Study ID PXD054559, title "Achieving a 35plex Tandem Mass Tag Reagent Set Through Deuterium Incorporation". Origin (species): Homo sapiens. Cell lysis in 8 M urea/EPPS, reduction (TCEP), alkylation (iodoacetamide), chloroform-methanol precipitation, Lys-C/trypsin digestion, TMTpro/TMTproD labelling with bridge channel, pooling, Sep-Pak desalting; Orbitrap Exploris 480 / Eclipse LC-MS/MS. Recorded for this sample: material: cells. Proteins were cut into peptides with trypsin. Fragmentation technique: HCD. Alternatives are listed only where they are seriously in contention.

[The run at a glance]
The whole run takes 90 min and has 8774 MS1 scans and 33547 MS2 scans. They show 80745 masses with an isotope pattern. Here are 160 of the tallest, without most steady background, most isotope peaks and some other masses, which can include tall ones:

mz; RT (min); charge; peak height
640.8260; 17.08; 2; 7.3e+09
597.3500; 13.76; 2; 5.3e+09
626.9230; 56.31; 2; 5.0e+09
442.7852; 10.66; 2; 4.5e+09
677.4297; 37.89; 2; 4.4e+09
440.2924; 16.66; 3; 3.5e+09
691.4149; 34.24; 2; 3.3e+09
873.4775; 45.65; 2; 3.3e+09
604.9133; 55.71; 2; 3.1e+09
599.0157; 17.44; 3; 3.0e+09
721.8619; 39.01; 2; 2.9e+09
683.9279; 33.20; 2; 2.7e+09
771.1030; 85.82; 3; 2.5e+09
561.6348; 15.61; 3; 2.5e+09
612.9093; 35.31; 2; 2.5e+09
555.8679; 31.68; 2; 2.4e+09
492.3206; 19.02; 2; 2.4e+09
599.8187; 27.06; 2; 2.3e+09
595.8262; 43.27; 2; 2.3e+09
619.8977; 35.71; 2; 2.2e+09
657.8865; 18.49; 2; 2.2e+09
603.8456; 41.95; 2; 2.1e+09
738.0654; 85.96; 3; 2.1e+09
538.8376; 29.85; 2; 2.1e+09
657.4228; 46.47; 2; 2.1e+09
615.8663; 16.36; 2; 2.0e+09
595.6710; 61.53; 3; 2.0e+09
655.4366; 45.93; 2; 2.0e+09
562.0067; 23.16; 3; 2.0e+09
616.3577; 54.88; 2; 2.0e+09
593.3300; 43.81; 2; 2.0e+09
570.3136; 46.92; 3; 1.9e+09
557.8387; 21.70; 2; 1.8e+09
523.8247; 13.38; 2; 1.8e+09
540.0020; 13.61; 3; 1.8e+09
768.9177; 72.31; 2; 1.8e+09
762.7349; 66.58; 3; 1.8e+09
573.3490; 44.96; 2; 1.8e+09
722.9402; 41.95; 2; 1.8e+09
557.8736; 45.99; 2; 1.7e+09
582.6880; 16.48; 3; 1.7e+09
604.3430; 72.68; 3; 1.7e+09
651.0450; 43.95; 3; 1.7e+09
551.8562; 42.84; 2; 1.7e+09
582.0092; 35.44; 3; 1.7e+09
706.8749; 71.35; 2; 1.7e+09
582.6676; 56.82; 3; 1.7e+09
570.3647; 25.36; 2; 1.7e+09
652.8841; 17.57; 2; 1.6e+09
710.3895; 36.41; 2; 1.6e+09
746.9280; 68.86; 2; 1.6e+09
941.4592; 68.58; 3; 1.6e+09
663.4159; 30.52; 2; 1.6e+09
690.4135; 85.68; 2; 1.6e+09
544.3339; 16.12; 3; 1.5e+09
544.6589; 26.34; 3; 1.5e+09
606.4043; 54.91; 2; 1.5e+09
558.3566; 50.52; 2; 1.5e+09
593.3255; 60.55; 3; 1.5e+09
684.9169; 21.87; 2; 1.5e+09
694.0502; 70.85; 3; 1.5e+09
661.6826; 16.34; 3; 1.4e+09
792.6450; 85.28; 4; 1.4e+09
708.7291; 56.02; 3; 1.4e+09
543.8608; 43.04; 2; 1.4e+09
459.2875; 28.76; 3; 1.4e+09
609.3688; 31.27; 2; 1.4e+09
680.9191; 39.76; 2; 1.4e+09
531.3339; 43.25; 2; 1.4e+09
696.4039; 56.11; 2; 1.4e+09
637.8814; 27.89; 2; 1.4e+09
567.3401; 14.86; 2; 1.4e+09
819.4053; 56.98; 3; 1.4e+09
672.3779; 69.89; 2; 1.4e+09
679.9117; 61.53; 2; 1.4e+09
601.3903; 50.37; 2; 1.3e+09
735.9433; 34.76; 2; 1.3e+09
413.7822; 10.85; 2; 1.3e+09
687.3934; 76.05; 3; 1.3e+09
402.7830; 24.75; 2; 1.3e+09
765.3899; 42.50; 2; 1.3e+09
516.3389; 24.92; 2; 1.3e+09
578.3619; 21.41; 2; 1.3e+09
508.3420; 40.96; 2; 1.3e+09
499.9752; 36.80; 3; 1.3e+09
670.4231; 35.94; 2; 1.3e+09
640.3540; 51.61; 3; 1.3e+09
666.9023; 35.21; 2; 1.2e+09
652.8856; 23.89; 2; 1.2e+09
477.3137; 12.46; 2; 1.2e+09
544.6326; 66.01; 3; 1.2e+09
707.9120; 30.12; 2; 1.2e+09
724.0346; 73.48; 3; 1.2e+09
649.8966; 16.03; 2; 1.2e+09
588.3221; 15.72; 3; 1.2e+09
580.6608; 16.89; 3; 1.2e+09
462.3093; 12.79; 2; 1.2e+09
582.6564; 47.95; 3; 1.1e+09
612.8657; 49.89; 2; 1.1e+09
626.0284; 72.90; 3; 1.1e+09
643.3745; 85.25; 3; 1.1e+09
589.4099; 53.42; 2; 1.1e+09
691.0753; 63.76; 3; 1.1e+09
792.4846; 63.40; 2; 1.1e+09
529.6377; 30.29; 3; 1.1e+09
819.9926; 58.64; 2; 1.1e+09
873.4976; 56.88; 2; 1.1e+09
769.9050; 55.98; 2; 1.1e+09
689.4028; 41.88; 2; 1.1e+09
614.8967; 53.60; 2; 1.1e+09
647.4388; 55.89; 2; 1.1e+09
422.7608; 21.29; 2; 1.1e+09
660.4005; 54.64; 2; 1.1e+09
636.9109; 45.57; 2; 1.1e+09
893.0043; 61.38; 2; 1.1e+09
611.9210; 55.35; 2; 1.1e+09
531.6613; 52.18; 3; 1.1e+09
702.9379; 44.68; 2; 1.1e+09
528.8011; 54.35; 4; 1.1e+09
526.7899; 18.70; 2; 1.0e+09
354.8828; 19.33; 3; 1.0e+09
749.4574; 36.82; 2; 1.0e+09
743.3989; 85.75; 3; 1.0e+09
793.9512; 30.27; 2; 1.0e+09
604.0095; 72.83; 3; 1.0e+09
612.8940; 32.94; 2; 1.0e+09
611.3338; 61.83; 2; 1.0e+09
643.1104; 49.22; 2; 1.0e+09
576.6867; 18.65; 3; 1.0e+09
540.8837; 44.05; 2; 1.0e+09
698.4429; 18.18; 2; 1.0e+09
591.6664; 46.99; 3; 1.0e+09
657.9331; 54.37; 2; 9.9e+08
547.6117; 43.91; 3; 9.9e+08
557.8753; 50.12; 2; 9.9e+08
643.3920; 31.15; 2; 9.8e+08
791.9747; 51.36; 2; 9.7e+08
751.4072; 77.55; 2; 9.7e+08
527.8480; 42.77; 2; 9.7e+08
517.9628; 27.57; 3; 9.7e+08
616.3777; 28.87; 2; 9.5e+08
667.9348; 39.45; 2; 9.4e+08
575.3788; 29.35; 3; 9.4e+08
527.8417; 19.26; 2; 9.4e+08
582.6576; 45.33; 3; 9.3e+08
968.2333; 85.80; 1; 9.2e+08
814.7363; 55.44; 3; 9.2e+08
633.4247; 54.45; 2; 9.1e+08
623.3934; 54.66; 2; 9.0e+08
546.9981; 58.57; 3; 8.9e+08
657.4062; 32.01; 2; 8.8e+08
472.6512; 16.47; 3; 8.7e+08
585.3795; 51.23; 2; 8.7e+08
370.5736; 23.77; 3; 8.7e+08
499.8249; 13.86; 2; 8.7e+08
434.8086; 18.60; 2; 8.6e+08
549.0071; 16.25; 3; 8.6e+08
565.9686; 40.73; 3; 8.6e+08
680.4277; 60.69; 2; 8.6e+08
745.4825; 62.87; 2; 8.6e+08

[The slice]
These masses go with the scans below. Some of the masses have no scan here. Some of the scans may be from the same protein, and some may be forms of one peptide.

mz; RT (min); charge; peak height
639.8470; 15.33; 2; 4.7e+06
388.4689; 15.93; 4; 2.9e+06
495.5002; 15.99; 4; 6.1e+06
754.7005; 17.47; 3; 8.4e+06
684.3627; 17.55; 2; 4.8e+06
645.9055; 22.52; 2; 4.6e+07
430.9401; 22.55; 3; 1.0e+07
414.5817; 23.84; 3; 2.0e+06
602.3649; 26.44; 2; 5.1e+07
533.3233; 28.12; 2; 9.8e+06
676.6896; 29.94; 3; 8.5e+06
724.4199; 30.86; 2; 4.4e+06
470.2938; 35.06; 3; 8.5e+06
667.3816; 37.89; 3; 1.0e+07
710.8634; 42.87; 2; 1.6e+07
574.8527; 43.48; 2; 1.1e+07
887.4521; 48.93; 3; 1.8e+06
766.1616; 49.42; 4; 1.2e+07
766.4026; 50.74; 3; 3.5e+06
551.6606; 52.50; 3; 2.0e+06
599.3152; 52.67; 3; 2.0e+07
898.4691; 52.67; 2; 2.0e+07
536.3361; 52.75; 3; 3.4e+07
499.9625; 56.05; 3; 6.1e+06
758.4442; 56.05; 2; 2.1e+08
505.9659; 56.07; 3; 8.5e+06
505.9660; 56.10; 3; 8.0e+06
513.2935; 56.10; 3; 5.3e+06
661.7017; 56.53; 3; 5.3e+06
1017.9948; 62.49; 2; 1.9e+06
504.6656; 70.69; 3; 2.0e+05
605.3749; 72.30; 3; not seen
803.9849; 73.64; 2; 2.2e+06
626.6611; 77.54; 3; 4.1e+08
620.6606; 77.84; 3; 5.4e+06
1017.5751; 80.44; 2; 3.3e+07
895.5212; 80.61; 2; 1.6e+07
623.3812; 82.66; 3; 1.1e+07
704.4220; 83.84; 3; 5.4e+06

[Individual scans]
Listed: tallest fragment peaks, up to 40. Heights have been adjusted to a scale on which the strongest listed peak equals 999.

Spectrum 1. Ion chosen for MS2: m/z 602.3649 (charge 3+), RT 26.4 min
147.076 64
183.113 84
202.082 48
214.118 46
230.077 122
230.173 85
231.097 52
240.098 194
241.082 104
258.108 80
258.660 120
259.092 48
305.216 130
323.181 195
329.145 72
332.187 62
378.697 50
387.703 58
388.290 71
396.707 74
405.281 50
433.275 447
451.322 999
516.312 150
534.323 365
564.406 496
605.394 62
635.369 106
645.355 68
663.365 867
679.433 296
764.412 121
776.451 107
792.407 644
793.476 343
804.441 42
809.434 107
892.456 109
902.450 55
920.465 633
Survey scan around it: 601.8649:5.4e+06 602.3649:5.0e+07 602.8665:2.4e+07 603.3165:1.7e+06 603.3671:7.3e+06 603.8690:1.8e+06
Proposed peptide: (tmtpro)-QTEEK(tmtpro)EK(tmtpro) with an M+1 precursor, probable
What each peak is: 231.097 is int. TE, 241.082 is int. EE-18, 259.092 is int. EE, 305.216 is tag ion, 405.281 is a1, 433.275 is b1, 451.322 is y1, 516.312 is b2-18, 534.323 is b2, 635.369 is a3, 645.355 is b3-18, 663.365 is b3, 764.412 is a4, 792.407 is b4

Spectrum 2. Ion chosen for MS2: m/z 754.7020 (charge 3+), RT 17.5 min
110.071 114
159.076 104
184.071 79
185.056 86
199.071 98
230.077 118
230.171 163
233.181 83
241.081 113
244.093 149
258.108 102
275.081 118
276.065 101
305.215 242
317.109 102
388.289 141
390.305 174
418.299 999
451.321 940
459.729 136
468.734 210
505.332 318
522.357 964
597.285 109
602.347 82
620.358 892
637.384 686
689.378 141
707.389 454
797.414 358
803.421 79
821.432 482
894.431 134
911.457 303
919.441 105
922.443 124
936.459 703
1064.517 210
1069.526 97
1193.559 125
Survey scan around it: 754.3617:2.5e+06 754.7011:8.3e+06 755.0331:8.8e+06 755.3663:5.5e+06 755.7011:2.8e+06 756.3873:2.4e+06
Proposed peptide: (tmtpro)-ISDSNDQESANC(cam)DAK(tmtpro), secure
What each peak is: 159.076 is int. SA, 230.077 is int. ND, 244.093 is int. DQ, 258.108 is int. QE, 275.081 is int. NC(cam), 276.065 is int. C(cam)D, 305.215 is tag ion, 317.109 is int. DSN, 390.305 is a1, 418.299 is b1, 451.321 is y1, 505.332 is b2, 522.357 is y2, 602.347 is b3-18, 620.358 is b3, 637.384 is y3, 689.378 is b4-18, 707.389 is b4, 797.414 is y4, 803.421 is b5-18, 821.432 is b5, 894.431 is y5-17, 911.457 is y5, 919.441 is b6-17, 936.459 is b6, 1064.517 is b7, 1069.526 is y7, 1193.559 is b8

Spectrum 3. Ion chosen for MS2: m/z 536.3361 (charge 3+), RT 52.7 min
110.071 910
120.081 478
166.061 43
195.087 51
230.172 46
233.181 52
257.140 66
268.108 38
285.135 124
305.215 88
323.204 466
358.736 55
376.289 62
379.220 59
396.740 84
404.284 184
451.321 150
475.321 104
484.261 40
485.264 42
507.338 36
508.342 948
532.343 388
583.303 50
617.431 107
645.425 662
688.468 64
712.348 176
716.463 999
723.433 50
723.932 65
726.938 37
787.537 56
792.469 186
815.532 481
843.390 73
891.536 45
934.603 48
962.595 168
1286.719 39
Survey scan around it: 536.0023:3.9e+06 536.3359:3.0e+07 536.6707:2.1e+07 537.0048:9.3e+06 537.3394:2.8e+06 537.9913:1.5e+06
Proposed peptide: (tmtpro)-VAGLAVFHGK(tmtpro), secure
What each peak is: 110.071 is imm H, 120.081 is imm F, 195.087 is int. HG, 257.140 is int. FH-28, 285.135 is int. FH, 305.215 is tag ion, 323.204 is y3^2, 376.289 is a1, 396.740 is y4^2, 404.284 is b1, 451.321 is y1, 475.321 is b2, 508.342 is y2, 532.343 is b3, 617.431 is a4, 645.425 is b4, 688.468 is a5, 716.463 is b5, 787.537 is a6, 792.469 is y4, 815.532 is b6, 891.536 is y5, 934.603 is a7, 962.595 is b7

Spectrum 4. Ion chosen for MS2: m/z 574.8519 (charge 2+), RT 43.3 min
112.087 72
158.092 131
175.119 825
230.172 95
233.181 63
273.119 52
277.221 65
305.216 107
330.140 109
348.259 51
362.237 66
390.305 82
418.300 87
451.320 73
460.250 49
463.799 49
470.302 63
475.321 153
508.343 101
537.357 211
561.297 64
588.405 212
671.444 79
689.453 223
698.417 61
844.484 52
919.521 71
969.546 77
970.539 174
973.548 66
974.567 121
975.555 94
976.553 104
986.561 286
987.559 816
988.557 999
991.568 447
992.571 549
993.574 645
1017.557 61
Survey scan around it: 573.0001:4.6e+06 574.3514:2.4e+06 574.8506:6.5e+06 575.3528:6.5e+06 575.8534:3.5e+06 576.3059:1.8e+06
Proposed peptide: (tmtpro)-GLLTIGDR, secure
What each peak is: 112.087 is imm R-17, 158.092 is y1-17, 175.119 is y1, 273.119 is y2-17, 305.216 is tag ion, 330.140 is y3-17, 362.237 is b1, 460.250 is y4, 475.321 is b2, 561.297 is y5, 588.405 is b3, 671.444 is b4-18, 689.453 is b4

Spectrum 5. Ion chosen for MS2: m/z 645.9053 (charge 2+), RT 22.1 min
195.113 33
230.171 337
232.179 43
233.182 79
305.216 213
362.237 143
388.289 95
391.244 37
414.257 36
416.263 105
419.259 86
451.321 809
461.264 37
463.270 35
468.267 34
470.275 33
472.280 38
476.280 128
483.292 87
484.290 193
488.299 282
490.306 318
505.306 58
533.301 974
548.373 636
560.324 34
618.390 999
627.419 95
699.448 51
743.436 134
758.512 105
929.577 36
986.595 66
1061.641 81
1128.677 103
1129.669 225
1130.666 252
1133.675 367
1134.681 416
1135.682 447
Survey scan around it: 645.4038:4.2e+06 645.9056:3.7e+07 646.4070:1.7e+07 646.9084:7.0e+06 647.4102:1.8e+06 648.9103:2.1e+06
Proposed peptide: (tmtpro)-GGGGLPPK(tmtpro), secure
What each peak is: 305.216 is tag ion, 362.237 is b1, 419.259 is b2, 451.321 is y1, 476.280 is b3, 505.306 is a4, 533.301 is b4, 548.373 is y2, 627.419 is y3-18, 743.436 is b6, 758.512 is y4, 929.577 is y7

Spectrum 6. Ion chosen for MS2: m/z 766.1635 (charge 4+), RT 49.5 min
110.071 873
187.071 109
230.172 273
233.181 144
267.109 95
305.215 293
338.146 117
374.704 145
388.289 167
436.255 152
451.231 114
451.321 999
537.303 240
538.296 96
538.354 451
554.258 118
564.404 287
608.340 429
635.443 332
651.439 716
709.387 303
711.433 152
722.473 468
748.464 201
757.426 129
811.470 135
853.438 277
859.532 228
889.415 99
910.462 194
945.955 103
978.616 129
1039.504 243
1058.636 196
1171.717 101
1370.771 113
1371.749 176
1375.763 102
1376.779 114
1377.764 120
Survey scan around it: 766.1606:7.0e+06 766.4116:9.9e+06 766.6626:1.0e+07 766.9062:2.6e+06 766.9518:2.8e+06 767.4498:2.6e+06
Proposed peptide: (tmtpro)-MTATGSGENSTVAEHLIAQHSAIK(tmtpro), secure
What each peak is: 110.071 is imm H, 187.071 is int. GE, 267.109 is int. EH, 305.215 is tag ion, 338.146 is int. AEH, 436.255 is b1, 451.231 is int. AEHL, 451.321 is y1, 537.303 is b2, 564.404 is y2, 608.340 is b3, 635.443 is y3, 709.387 is b4, 711.433 is y10^2, 722.473 is y4, 811.470 is y12^2, 853.438 is b6, 859.532 is y5, 889.415 is b15^2, 910.462 is b7, 945.955 is b16^2, 1039.504 is b8, 1058.636 is y7, 1171.717 is y8

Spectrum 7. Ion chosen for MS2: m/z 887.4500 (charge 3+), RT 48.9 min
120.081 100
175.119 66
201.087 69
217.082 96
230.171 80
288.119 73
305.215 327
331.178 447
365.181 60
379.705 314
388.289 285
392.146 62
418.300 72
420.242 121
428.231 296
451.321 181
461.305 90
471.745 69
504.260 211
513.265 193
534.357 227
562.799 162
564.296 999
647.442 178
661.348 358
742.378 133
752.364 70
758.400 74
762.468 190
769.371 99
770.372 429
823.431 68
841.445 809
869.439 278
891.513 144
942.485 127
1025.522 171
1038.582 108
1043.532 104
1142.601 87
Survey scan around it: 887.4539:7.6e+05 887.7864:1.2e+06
Proposed peptide: (tmtpro)-DSGPPPSTVSEAEFEDIM(ox)K(tmtpro), probable
What each peak is: 120.081 is imm F, 288.119 is int. SEA, 305.215 is tag ion, 392.146 is int. FED, 420.242 is b1, 451.321 is y1, 534.357 is y2-64, 564.296 is b3, 647.442 is y3-64, 661.348 is b4, 758.400 is b5, 762.468 is y4-64, 891.513 is y5-64, 942.485 is b7, 1025.522 is b8-18, 1038.582 is y6-64, 1043.532 is b8, 1142.601 is b9

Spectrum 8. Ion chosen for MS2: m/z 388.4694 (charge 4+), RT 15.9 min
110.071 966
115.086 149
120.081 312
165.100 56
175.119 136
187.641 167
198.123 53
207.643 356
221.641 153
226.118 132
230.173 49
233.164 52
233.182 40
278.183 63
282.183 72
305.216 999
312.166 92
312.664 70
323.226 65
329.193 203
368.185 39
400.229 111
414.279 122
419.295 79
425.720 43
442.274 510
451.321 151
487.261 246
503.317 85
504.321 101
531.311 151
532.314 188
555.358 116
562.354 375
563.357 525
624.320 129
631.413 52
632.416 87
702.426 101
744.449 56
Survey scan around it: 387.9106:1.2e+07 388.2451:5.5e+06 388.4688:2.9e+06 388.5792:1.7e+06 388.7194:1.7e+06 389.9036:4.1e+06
Proposed peptide: (tmtpro)-HLFPQHSAPGR, secure
What each peak is: 110.071 is imm H, 120.081 is imm F, 165.100 is y3^2, 175.119 is y1, 198.123 is int. PQ-28, 221.641 is b1^2, 226.118 is int. PQ, 278.183 is b2^2, 305.216 is tag ion, 312.166 is y3-17, 312.664 is y6^2, 329.193 is y3, 400.229 is y4, 414.279 is a1, 442.274 is b1, 487.261 is y5, 555.358 is b2, 624.320 is y6, 702.426 is b3

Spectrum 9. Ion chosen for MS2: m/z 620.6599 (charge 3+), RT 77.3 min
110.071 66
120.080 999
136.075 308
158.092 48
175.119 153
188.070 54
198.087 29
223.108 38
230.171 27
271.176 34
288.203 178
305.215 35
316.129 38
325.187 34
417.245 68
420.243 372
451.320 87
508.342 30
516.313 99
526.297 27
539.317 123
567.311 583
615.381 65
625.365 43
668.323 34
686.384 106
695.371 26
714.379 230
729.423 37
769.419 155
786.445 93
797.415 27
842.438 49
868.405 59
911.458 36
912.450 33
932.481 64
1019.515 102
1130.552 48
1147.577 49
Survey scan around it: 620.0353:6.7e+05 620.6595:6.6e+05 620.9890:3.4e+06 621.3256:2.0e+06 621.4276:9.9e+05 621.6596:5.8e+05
Proposed peptide: (tmtpro)-DFFQS(-h2o)YGNVVELR, probable
What each peak is: 120.080 is imm F, 136.075 is imm Y, 158.092 is y1-17, 175.119 is y1, 198.087 is int. QS(-h2o), 271.176 is y2-17, 288.203 is y2, 305.215 is tag ion, 417.245 is y3, 420.243 is b1, 516.313 is y4, 539.317 is a2, 567.311 is b2, 615.381 is y5, 686.384 is a3, 714.379 is b3, 729.423 is y6, 769.419 is y7-17, 786.445 is y7, 842.438 is b4, 911.458 is b5, 932.481 is y8-17

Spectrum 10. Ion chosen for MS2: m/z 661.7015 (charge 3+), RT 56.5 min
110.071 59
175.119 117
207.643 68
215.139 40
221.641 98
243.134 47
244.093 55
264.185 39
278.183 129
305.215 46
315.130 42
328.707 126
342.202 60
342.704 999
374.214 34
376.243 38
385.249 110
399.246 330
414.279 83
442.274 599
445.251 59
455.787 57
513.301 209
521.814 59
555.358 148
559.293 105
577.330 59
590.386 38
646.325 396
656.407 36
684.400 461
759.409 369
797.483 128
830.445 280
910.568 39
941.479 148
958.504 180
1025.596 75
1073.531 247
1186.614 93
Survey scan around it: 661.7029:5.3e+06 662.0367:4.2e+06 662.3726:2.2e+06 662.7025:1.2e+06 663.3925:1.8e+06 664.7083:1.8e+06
Proposed peptide: (tmtpro)-HIEILDQALSNAQAR, secure
What each peak is: 110.071 is imm H, 175.119 is y1, 215.139 is int. IE-28, 221.641 is b1^2, 243.134 is int. IE, 244.093 is int. DQ, 278.183 is b2^2, 305.215 is tag ion, 315.130 is int. DQA, 342.202 is int. ILD, 342.704 is b3^2, 374.214 is y3, 399.246 is b4^2, 414.279 is a1, 442.274 is b1, 445.251 is y4, 455.787 is b5^2, 513.301 is b6^2, 555.358 is b2, 559.293 is y5, 577.330 is b7^2, 646.325 is y6, 656.407 is a3, 684.400 is b3, 759.409 is y7, 797.483 is b4, 830.445 is y8, 910.568 is b5, 941.479 is y9-17, 958.504 is y9, 1025.596 is b6, 1073.531 is y10, 1186.614 is y11

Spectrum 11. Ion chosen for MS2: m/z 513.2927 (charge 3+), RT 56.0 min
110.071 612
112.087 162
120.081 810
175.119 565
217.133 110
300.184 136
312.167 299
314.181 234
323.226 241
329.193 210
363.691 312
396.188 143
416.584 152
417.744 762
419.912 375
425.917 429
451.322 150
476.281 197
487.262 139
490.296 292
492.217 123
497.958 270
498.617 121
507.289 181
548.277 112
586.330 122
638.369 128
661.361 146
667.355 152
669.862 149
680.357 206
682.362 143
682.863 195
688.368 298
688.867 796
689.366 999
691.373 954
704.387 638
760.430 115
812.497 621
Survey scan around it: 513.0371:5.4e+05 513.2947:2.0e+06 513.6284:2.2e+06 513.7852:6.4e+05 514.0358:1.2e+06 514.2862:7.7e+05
Proposed peptide: (tmtpro)-NGIDILVGTPGR and a sodium ion in place of a proton (+21.982 Da), position not fixed by the fragments, probable
What each peak is: 112.087 is imm R-17, 175.119 is y1, 312.167 is y3-17, 329.193 is y3, 476.281 is b2, 487.262 is y5, 507.289 is prec-18^3, 586.330 is y6, 812.497 is y8

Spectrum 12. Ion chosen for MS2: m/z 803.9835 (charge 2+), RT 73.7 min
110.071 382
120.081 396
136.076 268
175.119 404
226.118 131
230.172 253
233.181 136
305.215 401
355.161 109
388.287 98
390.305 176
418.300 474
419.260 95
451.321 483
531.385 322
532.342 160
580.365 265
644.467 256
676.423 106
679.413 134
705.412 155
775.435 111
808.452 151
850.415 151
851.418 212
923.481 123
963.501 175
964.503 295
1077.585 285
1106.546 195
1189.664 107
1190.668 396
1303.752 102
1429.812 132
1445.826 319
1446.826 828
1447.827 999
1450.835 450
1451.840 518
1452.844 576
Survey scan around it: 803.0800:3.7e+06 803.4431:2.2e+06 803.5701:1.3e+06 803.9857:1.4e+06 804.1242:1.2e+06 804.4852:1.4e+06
Proposed peptide: (tmtpro)-LLILGGANVNYR, probable
What each peak is: 136.076 is imm Y, 175.119 is y1, 305.215 is tag ion, 390.305 is a1, 418.300 is b1, 531.385 is b2, 644.467 is b3, 850.415 is y8, 963.501 is y9, 1189.664 is y11

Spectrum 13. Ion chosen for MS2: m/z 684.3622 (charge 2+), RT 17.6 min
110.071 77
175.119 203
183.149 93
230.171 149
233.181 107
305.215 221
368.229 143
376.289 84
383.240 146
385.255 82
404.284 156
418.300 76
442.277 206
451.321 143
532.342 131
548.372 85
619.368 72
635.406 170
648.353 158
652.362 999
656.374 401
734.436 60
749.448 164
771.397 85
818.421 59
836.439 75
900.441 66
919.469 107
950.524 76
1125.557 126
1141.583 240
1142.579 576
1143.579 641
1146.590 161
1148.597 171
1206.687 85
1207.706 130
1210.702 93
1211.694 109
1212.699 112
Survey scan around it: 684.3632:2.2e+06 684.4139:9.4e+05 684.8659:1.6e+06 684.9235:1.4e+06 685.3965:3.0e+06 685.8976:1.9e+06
Proposed peptide: (tmtpro)-VEDSTM(ox)PIR, probable
What each peak is: 175.119 is y1, 305.215 is tag ion, 368.229 is y3-17, 376.289 is a1, 385.255 is y3, 404.284 is b1, 648.353 is b3, 652.362 is prec-64^2, 656.374 is y6-64, 771.397 is y7-64, 818.421 is b5-18, 836.439 is b5, 900.441 is y8-64, 919.469 is b6-64

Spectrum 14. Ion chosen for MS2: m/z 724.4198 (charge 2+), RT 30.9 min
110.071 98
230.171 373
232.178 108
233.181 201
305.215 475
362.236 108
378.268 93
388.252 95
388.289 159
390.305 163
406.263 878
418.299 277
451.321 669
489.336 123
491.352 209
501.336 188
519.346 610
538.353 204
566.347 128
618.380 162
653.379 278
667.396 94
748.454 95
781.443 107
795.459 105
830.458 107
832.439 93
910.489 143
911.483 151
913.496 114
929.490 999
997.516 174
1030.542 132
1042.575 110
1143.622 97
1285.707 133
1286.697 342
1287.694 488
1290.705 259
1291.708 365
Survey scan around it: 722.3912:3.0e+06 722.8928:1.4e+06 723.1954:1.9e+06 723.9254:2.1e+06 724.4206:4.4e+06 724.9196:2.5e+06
Proposed peptide: (tmtpro)-ITFEDSK(tmtpro), probable
What each peak is: 305.215 is tag ion, 390.305 is a1, 418.299 is b1, 451.321 is y1, 491.352 is a2, 501.336 is b2-18, 519.346 is b2, 538.353 is y2, 653.379 is y3, 795.459 is b4, 910.489 is b5, 911.483 is y5-18, 929.490 is y5, 997.516 is b6, 1030.542 is y6

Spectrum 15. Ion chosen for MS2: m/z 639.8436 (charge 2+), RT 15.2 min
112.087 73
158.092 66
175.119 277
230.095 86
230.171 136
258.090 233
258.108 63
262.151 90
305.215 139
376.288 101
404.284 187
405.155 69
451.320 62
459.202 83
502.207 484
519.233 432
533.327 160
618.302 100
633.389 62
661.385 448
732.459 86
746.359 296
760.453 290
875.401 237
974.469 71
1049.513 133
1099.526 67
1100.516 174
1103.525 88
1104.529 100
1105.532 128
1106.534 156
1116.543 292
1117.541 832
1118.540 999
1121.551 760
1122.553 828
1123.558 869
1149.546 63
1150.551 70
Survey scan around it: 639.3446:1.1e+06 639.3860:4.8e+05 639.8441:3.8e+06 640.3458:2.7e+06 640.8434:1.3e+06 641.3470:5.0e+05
Proposed peptide: (tmtpro)-VEQVPC(cam)SR, secure
What each peak is: 112.087 is imm R-17, 158.092 is y1-17, 175.119 is y1, 262.151 is y2, 305.215 is tag ion, 376.288 is a1, 404.284 is b1, 405.155 is y3-17, 502.207 is y4-17, 519.233 is y4, 533.327 is b2, 618.302 is y5, 633.389 is a3, 661.385 is b3, 732.459 is a4, 746.359 is y6, 760.453 is b4, 875.401 is y7

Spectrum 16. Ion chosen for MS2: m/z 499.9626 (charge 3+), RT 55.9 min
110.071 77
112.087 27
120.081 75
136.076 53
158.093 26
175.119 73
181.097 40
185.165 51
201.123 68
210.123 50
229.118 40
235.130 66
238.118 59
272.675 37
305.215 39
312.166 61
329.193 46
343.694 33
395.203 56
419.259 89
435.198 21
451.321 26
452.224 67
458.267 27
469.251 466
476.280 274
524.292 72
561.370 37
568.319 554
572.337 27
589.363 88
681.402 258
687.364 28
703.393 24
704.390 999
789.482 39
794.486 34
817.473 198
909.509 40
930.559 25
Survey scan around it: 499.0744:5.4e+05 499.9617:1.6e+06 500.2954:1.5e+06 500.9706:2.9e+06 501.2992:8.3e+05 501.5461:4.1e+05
Compared with scan 11, this peptide measures about 39.99 Da lighter. The peaks in common include scan 11's b2, y1 and y3.
Proposed peptide: (tmtpro)-NGIDILVGT(-h2o)PGR, probable
What each peak is: 112.087 is imm R-17, 158.093 is y1-17, 175.119 is y1, 181.097 is int. T(-h2o)P, 201.123 is int. ID-28, 229.118 is int. ID, 235.130 is y5^2, 238.118 is int. GT(-h2o)P, 305.215 is tag ion, 312.166 is y3-17, 329.193 is y3, 395.203 is y4-17, 419.259 is b1, 452.224 is y5-17, 458.267 is b2-18, 469.251 is y5, 476.280 is b2, 561.370 is a3, 568.319 is y6, 572.337 is b3-17, 589.363 is b3, 681.402 is y7, 687.364 is b4-17, 704.390 is b4, 789.482 is a5, 794.486 is y8, 817.473 is b5, 909.509 is y9, 930.559 is b6

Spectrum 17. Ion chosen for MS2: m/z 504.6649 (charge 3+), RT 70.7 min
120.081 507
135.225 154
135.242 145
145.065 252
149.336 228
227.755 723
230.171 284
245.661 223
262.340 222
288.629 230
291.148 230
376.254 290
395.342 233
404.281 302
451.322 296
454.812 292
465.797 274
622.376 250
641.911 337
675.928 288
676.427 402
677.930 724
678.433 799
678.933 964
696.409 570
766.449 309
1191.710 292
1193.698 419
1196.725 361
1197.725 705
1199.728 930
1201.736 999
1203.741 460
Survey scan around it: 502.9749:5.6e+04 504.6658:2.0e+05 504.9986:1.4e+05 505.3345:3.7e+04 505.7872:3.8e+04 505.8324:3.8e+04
Proposed peptide: unidentified

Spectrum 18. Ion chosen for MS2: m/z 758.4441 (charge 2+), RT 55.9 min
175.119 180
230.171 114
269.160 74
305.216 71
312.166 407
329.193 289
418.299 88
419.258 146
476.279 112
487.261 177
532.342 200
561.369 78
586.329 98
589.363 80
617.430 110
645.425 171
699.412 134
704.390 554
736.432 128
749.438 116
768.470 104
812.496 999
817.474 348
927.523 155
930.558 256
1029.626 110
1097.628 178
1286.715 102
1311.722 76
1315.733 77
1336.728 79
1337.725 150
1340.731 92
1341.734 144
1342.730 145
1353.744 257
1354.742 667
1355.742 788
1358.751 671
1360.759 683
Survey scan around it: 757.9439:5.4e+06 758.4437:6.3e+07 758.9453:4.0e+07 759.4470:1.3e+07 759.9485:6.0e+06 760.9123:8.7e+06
Against scan 16, this peptide measures about 18.01 Da heavier. Recurring here: that scan's b1, b2, b3, b4, b5, b6, y1 and y3. Moved by the same mass: that scan's y5 to 487.261, y6 to 586.329, y7 to 699.412, y8 to 812.496, y9 to 927.523.
Proposed peptide: (tmtpro)-NGIDILVGTPGR, secure
What each peak is: 175.119 is y1, 305.216 is tag ion, 312.166 is y3-17, 329.193 is y3, 419.258 is b1, 476.279 is b2, 487.261 is y5, 561.369 is a3, 586.329 is y6, 589.363 is b3, 699.412 is y7, 704.390 is b4, 749.438 is prec-18^2, 812.496 is y8, 817.474 is b5, 927.523 is y9, 930.558 is b6, 1029.626 is b7, 1097.628 is y11

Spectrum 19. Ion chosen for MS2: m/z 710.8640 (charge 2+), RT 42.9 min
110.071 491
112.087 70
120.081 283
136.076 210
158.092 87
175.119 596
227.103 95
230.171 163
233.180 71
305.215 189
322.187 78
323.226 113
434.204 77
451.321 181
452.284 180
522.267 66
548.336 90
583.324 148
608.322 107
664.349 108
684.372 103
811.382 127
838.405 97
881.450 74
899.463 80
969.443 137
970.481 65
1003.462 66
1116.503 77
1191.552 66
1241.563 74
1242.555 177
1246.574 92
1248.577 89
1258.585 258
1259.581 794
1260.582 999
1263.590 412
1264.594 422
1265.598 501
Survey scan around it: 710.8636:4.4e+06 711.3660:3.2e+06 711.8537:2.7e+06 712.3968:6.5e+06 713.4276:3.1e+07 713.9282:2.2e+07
Proposed peptide: (tmtpro)-FMTQSAFER, secure
What each peak is: 112.087 is imm R-17, 120.081 is imm F, 158.092 is y1-17, 175.119 is y1, 305.215 is tag ion, 434.204 is y3-17, 452.284 is b1, 522.267 is y4, 583.324 is b2, 684.372 is b3, 838.405 is y7, 881.450 is b5-18, 899.463 is b5, 969.443 is y8

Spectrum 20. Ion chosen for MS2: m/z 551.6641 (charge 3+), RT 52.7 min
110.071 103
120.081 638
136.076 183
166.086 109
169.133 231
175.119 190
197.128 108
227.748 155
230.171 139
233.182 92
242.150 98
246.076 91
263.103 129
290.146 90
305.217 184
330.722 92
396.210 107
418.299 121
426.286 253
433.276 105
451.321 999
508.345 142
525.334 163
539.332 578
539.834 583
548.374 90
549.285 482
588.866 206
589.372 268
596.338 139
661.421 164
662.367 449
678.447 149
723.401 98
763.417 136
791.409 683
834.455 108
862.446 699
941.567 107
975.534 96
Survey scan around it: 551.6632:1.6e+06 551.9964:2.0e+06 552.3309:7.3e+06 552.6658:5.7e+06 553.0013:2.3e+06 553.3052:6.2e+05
Proposed peptide: (tmtpro)-EDLEALQVK(tmtpro), secure
What each peak is: 305.217 is tag ion, 451.321 is y1, 549.285 is b2, 661.421 is y3-17, 662.367 is b3, 678.447 is y3, 763.417 is a4, 791.409 is b4, 834.455 is a5, 862.446 is b5, 975.534 is b6

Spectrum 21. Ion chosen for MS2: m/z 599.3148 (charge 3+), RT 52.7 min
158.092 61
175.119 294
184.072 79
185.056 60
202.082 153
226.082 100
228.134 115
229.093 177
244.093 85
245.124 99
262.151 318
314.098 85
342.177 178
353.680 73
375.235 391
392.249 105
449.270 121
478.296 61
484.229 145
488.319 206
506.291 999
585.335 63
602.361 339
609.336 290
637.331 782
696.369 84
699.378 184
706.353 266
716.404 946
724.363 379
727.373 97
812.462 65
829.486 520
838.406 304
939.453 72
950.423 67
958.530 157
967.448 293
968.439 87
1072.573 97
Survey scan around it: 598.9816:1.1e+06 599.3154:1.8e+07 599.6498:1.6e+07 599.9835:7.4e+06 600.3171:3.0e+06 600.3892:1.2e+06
Proposed peptide: (tmtpro)-SGGMSNELNNIISR, secure
What each peak is: 158.092 is y1-17, 175.119 is y1, 184.072 is int. SN-18, 202.082 is int. SN, 226.082 is int. NE-18, 228.134 is int. LN, 229.093 is int. NN, 244.093 is int. NE, 245.124 is y2-17, 262.151 is y2, 342.177 is int. LNN, 375.235 is y3, 392.249 is b1, 449.270 is b2, 478.296 is a3, 488.319 is y4, 506.291 is b3, 585.335 is y5-17, 602.361 is y5, 609.336 is a4, 637.331 is b4, 696.369 is a5, 699.378 is y6-17, 706.353 is b5-18, 716.404 is y6, 724.363 is b5, 812.462 is y7-17, 829.486 is y7, 838.406 is b6, 939.453 is a7, 950.423 is b7-17, 958.530 is y8, 967.448 is b7, 1072.573 is y9

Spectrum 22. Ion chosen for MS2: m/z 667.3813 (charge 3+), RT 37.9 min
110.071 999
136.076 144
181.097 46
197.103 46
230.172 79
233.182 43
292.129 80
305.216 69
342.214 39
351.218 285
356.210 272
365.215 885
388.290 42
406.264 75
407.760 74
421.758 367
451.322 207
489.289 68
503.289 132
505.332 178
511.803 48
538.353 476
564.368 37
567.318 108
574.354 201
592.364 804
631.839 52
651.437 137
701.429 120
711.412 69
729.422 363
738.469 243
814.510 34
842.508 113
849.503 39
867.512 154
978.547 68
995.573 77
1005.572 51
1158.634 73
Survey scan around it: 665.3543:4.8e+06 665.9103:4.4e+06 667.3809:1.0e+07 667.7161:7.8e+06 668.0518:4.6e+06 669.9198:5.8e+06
Proposed peptide: (tmtpro)-TVSHLYQESISK(tmtpro), secure
What each peak is: 110.071 is imm H, 136.076 is imm Y, 292.129 is int. YQ, 305.216 is tag ion, 356.210 is b4-18^2, 365.215 is b4^2, 406.264 is b1, 421.758 is b5^2, 451.322 is y1, 489.289 is y6-18^2, 503.289 is b6^2, 505.332 is b2, 538.353 is y2, 564.368 is a3, 567.318 is b7^2, 574.354 is b3-18, 592.364 is b3, 631.839 is b8^2, 651.437 is y3, 701.429 is a4, 711.412 is b4-18, 729.422 is b4, 738.469 is y4, 814.510 is a5, 842.508 is b5, 849.503 is y5-18, 867.512 is y5, 978.547 is y6-17, 995.573 is y6, 1005.572 is b6, 1158.634 is y7

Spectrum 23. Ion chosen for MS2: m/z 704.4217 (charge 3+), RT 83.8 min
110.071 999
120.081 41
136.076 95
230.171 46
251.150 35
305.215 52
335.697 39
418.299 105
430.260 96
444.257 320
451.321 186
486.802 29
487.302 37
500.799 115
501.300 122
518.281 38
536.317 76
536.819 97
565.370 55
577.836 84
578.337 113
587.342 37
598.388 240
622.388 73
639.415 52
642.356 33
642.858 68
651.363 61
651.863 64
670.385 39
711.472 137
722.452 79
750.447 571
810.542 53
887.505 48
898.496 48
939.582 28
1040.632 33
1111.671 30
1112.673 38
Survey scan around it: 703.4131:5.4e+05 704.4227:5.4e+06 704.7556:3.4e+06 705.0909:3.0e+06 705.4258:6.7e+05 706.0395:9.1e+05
Proposed peptide: (tmtpro)-LFGQHLATEVIFK(tmtpro), secure
What each peak is: 110.071 is imm H, 120.081 is imm F, 251.150 is int. HL, 305.215 is tag ion, 418.299 is b1, 444.257 is b5^2, 451.321 is y1, 500.799 is b6^2, 501.300 is b6^2 isotope, 536.317 is b7^2, 536.819 is b7^2 isotope, 565.370 is b2, 577.836 is b8-18^2, 578.337 is b8-18^2 isotope, 598.388 is y2, 622.388 is b3, 642.356 is b9-18^2, 651.363 is b9^2, 651.863 is b9^2 isotope, 711.472 is y3, 722.452 is a4, 750.447 is b4, 810.542 is y4, 887.505 is b5, 939.582 is y5, 1040.632 is y6, 1111.671 is y7, 1112.673 is y7 isotope

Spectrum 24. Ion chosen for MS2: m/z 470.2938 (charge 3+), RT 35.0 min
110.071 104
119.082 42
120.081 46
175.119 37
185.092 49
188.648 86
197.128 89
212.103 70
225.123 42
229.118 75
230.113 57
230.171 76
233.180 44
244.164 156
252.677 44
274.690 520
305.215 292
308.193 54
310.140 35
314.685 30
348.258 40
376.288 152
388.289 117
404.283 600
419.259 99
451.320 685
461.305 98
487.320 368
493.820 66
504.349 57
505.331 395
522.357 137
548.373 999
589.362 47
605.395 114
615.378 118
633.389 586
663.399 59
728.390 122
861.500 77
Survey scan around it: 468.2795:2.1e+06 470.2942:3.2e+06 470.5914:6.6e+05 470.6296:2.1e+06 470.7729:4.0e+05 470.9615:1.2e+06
Proposed peptide: (tmtpro)-VTQLDPK(tmtpro), secure
What each peak is: 212.103 is int. TQ-18, 229.118 is int. LD, 230.113 is int. TQ, 274.690 is y2^2, 305.215 is tag ion, 376.288 is a1, 404.283 is b1, 451.320 is y1, 487.320 is b2-18, 505.331 is b2, 548.373 is y2, 605.395 is a3, 615.378 is b3-18, 633.389 is b3, 663.399 is y3, 861.500 is b5

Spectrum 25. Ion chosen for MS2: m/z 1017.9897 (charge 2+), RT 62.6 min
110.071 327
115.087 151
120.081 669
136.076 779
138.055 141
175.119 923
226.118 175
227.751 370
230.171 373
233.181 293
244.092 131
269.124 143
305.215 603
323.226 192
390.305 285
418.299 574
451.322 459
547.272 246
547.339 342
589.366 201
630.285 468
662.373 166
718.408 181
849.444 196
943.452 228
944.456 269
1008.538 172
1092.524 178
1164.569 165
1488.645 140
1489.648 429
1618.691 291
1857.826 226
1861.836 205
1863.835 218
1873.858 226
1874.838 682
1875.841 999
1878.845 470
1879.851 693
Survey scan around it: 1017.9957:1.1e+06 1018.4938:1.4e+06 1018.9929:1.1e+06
Proposed peptide: (tmtpro)-LEGNMNEALEYYER, secure
What each peak is: 136.076 is imm Y, 175.119 is y1, 305.215 is tag ion, 390.305 is a1, 418.299 is b1, 547.339 is b2, 630.285 is y4, 718.408 is b4, 849.444 is b5, 943.452 is y7, 944.456 is y7 isotope, 1092.524 is b7, 1488.645 is y12

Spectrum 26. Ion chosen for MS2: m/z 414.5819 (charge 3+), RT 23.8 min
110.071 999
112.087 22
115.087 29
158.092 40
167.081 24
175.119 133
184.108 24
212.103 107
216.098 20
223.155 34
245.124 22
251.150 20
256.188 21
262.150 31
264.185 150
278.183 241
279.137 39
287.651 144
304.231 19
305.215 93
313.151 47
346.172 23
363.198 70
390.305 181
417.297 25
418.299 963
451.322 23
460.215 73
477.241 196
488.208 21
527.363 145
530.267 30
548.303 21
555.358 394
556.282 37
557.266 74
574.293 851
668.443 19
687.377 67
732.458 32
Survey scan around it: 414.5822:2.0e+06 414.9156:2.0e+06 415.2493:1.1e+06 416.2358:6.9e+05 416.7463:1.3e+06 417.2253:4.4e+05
Proposed peptide: (tmtpro)-LHLPNTSR, secure
What each peak is: 110.071 is imm H, 112.087 is imm R-17, 158.092 is y1-17, 175.119 is y1, 184.108 is int. PN-28, 212.103 is int. PN, 216.098 is int. NT, 223.155 is int. HL-28, 245.124 is y2-17, 251.150 is int. HL, 262.150 is y2, 278.183 is b2^2, 279.137 is y5-17^2, 287.651 is y5^2, 305.215 is tag ion, 313.151 is int. PNT, 346.172 is y3-17, 363.198 is y3, 390.305 is a1, 418.299 is b1, 460.215 is y4-17, 477.241 is y4, 527.363 is a2, 555.358 is b2, 556.282 is y5-18, 557.266 is y5-17, 574.293 is y5, 668.443 is b3, 687.377 is y6

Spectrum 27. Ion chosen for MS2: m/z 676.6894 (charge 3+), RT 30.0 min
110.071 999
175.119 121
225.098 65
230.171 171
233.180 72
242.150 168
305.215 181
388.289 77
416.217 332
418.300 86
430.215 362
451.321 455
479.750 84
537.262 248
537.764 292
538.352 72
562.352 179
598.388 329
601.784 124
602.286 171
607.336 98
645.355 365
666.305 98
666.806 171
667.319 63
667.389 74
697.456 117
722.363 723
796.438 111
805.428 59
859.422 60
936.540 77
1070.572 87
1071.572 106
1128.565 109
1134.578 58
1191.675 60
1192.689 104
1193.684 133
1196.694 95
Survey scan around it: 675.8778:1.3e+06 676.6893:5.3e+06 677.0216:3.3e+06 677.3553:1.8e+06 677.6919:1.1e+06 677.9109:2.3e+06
Proposed peptide: (tmtpro)-SSQDHVDEEVFK(tmtpro), secure
What each peak is: 110.071 is imm H, 305.215 is tag ion, 430.215 is b5^2, 451.321 is y1, 479.750 is b6^2, 537.262 is b7^2, 537.764 is b7^2 isotope, 598.388 is y2, 601.784 is b8^2, 602.286 is b8^2 isotope, 607.336 is b3, 666.305 is b9^2, 697.456 is y3, 722.363 is b4, 859.422 is b5, 1070.572 is y6, 1071.572 is y6 isotope

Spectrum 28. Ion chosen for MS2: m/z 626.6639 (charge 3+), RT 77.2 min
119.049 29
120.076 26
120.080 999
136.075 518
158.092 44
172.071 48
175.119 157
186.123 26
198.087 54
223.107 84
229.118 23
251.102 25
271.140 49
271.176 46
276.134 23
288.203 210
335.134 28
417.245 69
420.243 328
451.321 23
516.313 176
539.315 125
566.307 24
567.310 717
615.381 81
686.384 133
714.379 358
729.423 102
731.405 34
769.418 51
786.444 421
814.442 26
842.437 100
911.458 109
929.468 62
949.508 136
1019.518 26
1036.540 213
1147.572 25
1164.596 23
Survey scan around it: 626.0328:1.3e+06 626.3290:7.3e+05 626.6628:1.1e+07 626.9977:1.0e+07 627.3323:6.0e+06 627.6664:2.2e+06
Compared with scan 9, this peptide measures about 18.01 Da heavier. Recurring here: scan 9's b4, y1, y2, y3, y4, y5, y6 and y7. Shifted by that mass: scan 9's b5 to 929.468.
Proposed peptide: (tmtpro)-DFFQSYGNVVELR, secure
What each peak is: 120.080 is imm F, 136.075 is imm Y, 158.092 is y1-17, 172.071 is int. GN, 175.119 is y1, 223.107 is int. SY-28, 229.118 is int. VE, 251.102 is int. SY, 271.140 is int. GNV, 271.176 is y2-17, 276.134 is int. FQ, 288.203 is y2, 335.134 is int. YGN, 417.245 is y3, 420.243 is b1, 516.313 is y4, 539.315 is a2, 567.310 is b2, 615.381 is y5, 686.384 is a3, 714.379 is b3, 729.423 is y6, 769.418 is y7-17, 786.444 is y7, 814.442 is a4, 842.437 is b4, 911.458 is b5-18, 929.468 is b5, 949.508 is y8, 1019.518 is y9-17, 1036.540 is y9, 1147.572 is y10-17, 1164.596 is y10

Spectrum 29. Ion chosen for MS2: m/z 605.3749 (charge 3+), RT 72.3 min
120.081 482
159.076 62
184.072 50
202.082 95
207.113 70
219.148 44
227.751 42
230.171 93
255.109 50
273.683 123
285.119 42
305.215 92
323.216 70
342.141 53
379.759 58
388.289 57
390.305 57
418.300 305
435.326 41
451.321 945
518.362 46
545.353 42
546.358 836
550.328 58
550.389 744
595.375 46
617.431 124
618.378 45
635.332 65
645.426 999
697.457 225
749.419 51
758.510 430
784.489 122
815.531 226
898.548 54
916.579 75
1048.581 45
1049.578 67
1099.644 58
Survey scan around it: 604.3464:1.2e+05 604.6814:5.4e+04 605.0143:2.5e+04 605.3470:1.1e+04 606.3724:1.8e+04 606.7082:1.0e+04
Proposed peptide: (tmtpro)-LQVLGTNSFVK(tmtpro), secure
What each peak is: 120.081 is imm F, 159.076 is int. GT, 184.072 is int. NS-18, 202.082 is int. NS, 305.215 is tag ion, 390.305 is a1, 418.300 is b1, 451.321 is y1, 518.362 is a2, 546.358 is b2, 550.389 is y2, 617.431 is a3, 645.426 is b3, 697.457 is y3, 758.510 is b4, 784.489 is y4, 815.531 is b5, 916.579 is b6, 1099.644 is b8-18

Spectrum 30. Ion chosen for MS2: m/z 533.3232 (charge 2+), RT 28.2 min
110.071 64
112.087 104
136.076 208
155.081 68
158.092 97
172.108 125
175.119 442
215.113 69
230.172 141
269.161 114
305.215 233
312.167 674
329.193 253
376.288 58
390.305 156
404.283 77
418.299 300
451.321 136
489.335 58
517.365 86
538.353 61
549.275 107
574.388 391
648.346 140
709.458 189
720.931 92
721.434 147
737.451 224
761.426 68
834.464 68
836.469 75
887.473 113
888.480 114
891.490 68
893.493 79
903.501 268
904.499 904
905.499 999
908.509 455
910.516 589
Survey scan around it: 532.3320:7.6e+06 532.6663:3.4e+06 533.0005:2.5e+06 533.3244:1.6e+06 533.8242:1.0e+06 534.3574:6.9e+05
Proposed peptide: (tmtpro)-LVGYPGR, secure
What each peak is: 112.087 is imm R-17, 136.076 is imm Y, 158.092 is y1-17, 175.119 is y1, 215.113 is y2-17, 305.215 is tag ion, 312.167 is y3-17, 329.193 is y3, 390.305 is a1, 418.299 is b1, 517.365 is b2, 549.275 is y5, 574.388 is b3, 648.346 is y6, 709.458 is a4, 737.451 is b4

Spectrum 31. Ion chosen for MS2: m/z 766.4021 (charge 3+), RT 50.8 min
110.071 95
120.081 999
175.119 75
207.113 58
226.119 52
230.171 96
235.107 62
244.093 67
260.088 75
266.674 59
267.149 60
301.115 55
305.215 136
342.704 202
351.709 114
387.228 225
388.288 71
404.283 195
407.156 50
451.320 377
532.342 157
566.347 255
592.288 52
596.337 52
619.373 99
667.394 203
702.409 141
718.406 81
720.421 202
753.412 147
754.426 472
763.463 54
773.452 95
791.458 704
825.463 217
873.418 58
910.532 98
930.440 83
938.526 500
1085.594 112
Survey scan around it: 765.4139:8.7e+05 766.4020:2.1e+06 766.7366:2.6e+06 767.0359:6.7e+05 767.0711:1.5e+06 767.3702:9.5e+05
Proposed peptide: (tmtpro)-VQSTAFFSGDQASTDK(tmtpro), secure
What each peak is: 120.081 is imm F, 207.113 is int. FS-28, 235.107 is int. FS, 244.093 is int. DQ, 260.088 is int. SGD, 301.115 is int. GDQ, 305.215 is tag ion, 404.283 is b1, 407.156 is int. FSGD, 451.320 is y1, 532.342 is b2, 566.347 is y2, 619.373 is b3, 667.394 is y3, 702.409 is b4-18, 720.421 is b4, 754.426 is y4, 763.463 is a5, 773.452 is b5-18, 791.458 is b5, 825.463 is y5, 910.532 is a6, 938.526 is b6, 1085.594 is b7

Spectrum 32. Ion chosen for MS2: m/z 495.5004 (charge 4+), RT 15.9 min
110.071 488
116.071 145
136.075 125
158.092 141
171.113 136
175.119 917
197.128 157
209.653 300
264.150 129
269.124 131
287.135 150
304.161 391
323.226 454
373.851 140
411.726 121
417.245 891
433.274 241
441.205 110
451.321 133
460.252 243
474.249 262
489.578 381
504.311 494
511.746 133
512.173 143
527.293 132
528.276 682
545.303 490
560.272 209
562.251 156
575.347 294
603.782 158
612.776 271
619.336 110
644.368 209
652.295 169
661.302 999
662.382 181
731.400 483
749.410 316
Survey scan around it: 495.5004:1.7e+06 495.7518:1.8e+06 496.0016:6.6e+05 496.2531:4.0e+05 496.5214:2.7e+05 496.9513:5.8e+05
Proposed peptide: unknown

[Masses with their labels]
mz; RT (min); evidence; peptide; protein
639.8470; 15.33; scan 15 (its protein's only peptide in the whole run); (tmtpro)-VEQVPC(cam)SR; CHM (or a close relative) (rests on one peptide)
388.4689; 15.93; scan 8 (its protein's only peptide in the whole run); (tmtpro)-HLFPQHSAPGR; DTX2 (rests on one peptide)
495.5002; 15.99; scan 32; unknown; -
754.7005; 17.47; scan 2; (tmtpro)-ISDSNDQESANC(cam)DAK(tmtpro); GTF3C3
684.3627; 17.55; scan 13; (tmtpro)-VEDSTM(ox)PIR; HP1BP3
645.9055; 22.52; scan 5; (tmtpro)-GGGGLPPK(tmtpro); DDX17
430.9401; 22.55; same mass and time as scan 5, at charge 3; (tmtpro)-GGGGLPPK(tmtpro); DDX17
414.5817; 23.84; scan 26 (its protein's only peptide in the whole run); (tmtpro)-LHLPNTSR; LMBR1 (rests on one peptide)
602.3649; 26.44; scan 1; (tmtpro)-QTEEK(tmtpro)EK(tmtpro) with an M+1 precursor; DDX21
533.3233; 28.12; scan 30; (tmtpro)-LVGYPGR; EXT2
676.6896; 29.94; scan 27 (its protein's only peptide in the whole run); (tmtpro)-SSQDHVDEEVFK(tmtpro); RIOK1 (rests on one peptide)
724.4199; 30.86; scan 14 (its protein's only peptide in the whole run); (tmtpro)-ITFEDSK(tmtpro); CTAGE9 (or a close relative) (rests on one peptide)
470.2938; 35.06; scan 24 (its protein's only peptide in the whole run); (tmtpro)-VTQLDPK(tmtpro); WASF1 (or a close relative) (rests on one peptide)
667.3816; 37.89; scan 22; (tmtpro)-TVSHLYQESISK(tmtpro); TANC1
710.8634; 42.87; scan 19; (tmtpro)-FMTQSAFER; TANC1
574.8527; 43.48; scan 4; (tmtpro)-GLLTIGDR; ACLY
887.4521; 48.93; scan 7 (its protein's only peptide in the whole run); (tmtpro)-DSGPPPSTVSEAEFEDIM(ox)K(tmtpro); CPSF7 (rests on one peptide)
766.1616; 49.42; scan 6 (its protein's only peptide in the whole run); (tmtpro)-MTATGSGENSTVAEHLIAQHSAIK(tmtpro); COPS6 (rests on one peptide)
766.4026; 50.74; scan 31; (tmtpro)-VQSTAFFSGDQASTDK(tmtpro); RNASEH2B
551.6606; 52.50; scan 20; (tmtpro)-EDLEALQVK(tmtpro); EXT2
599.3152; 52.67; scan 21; (tmtpro)-SGGMSNELNNIISR; ACLY
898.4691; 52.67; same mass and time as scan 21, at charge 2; (tmtpro)-SGGMSNELNNIISR; ACLY
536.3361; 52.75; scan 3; (tmtpro)-VAGLAVFHGK(tmtpro); NEDD4L
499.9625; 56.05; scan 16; (tmtpro)-NGIDILVGT(-h2o)PGR; DDX21 (or a close relative)
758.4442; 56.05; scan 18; (tmtpro)-NGIDILVGTPGR; DDX21 (or a close relative)
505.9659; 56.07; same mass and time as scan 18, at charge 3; (tmtpro)-NGIDILVGTPGR; DDX21 (or a close relative)
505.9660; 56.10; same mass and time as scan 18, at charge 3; (tmtpro)-NGIDILVGTPGR; DDX21 (or a close relative)
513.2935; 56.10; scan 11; (tmtpro)-NGIDILVGTPGR, carrying a sodium ion in place of a proton (+21.982 Da) at an undetermined site; DDX21 (or a close relative)
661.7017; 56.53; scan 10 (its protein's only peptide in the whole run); (tmtpro)-HIEILDQALSNAQAR; AMOTL1 (rests on one peptide)
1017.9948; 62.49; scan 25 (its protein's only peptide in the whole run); (tmtpro)-LEGNMNEALEYYER; IFIT1 (rests on one peptide)
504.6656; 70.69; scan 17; unknown; -
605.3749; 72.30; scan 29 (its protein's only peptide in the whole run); (tmtpro)-LQVLGTNSFVK(tmtpro); EFR3A (rests on one peptide)
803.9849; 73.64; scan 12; (tmtpro)-LLILGGANVNYR; TANC1
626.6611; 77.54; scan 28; (tmtpro)-DFFQSYGNVVELR; G3BP1
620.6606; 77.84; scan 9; (tmtpro)-DFFQS(-h2o)YGNVVELR; G3BP1
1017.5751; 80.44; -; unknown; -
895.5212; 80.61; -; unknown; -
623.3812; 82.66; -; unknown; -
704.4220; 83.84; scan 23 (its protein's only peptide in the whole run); (tmtpro)-LFGQHLATEVIFK(tmtpro); TOR1B (rests on one peptide)

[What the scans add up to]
- Scans 1, 11, 16 and 18: 2 peptides of Nucleolar RNA helicase 2 (DDX21, Q9NR30). These scans cover residues 26-32 and 307-318 of its 783 residues. 1 of the peptides could also come from a close relative.
- Scans 4 and 21: 2 peptides of ATP-citrate synthase (ACLY, P53396). These scans cover residues 663-676 and 927-934 of its 1101 residues.
- Scans 12, 19 and 22: 3 peptides of Protein TANC1 (TANC1, Q9C0D5). These scans cover residues 745-753, 918-929 and 1822-1833 of its 1861 residues.
- Scans 20 and 30: 2 peptides of Exostosin-2 (EXT2, Q93063). These scans cover residues 267-275 and 563-569 of its 718 residues.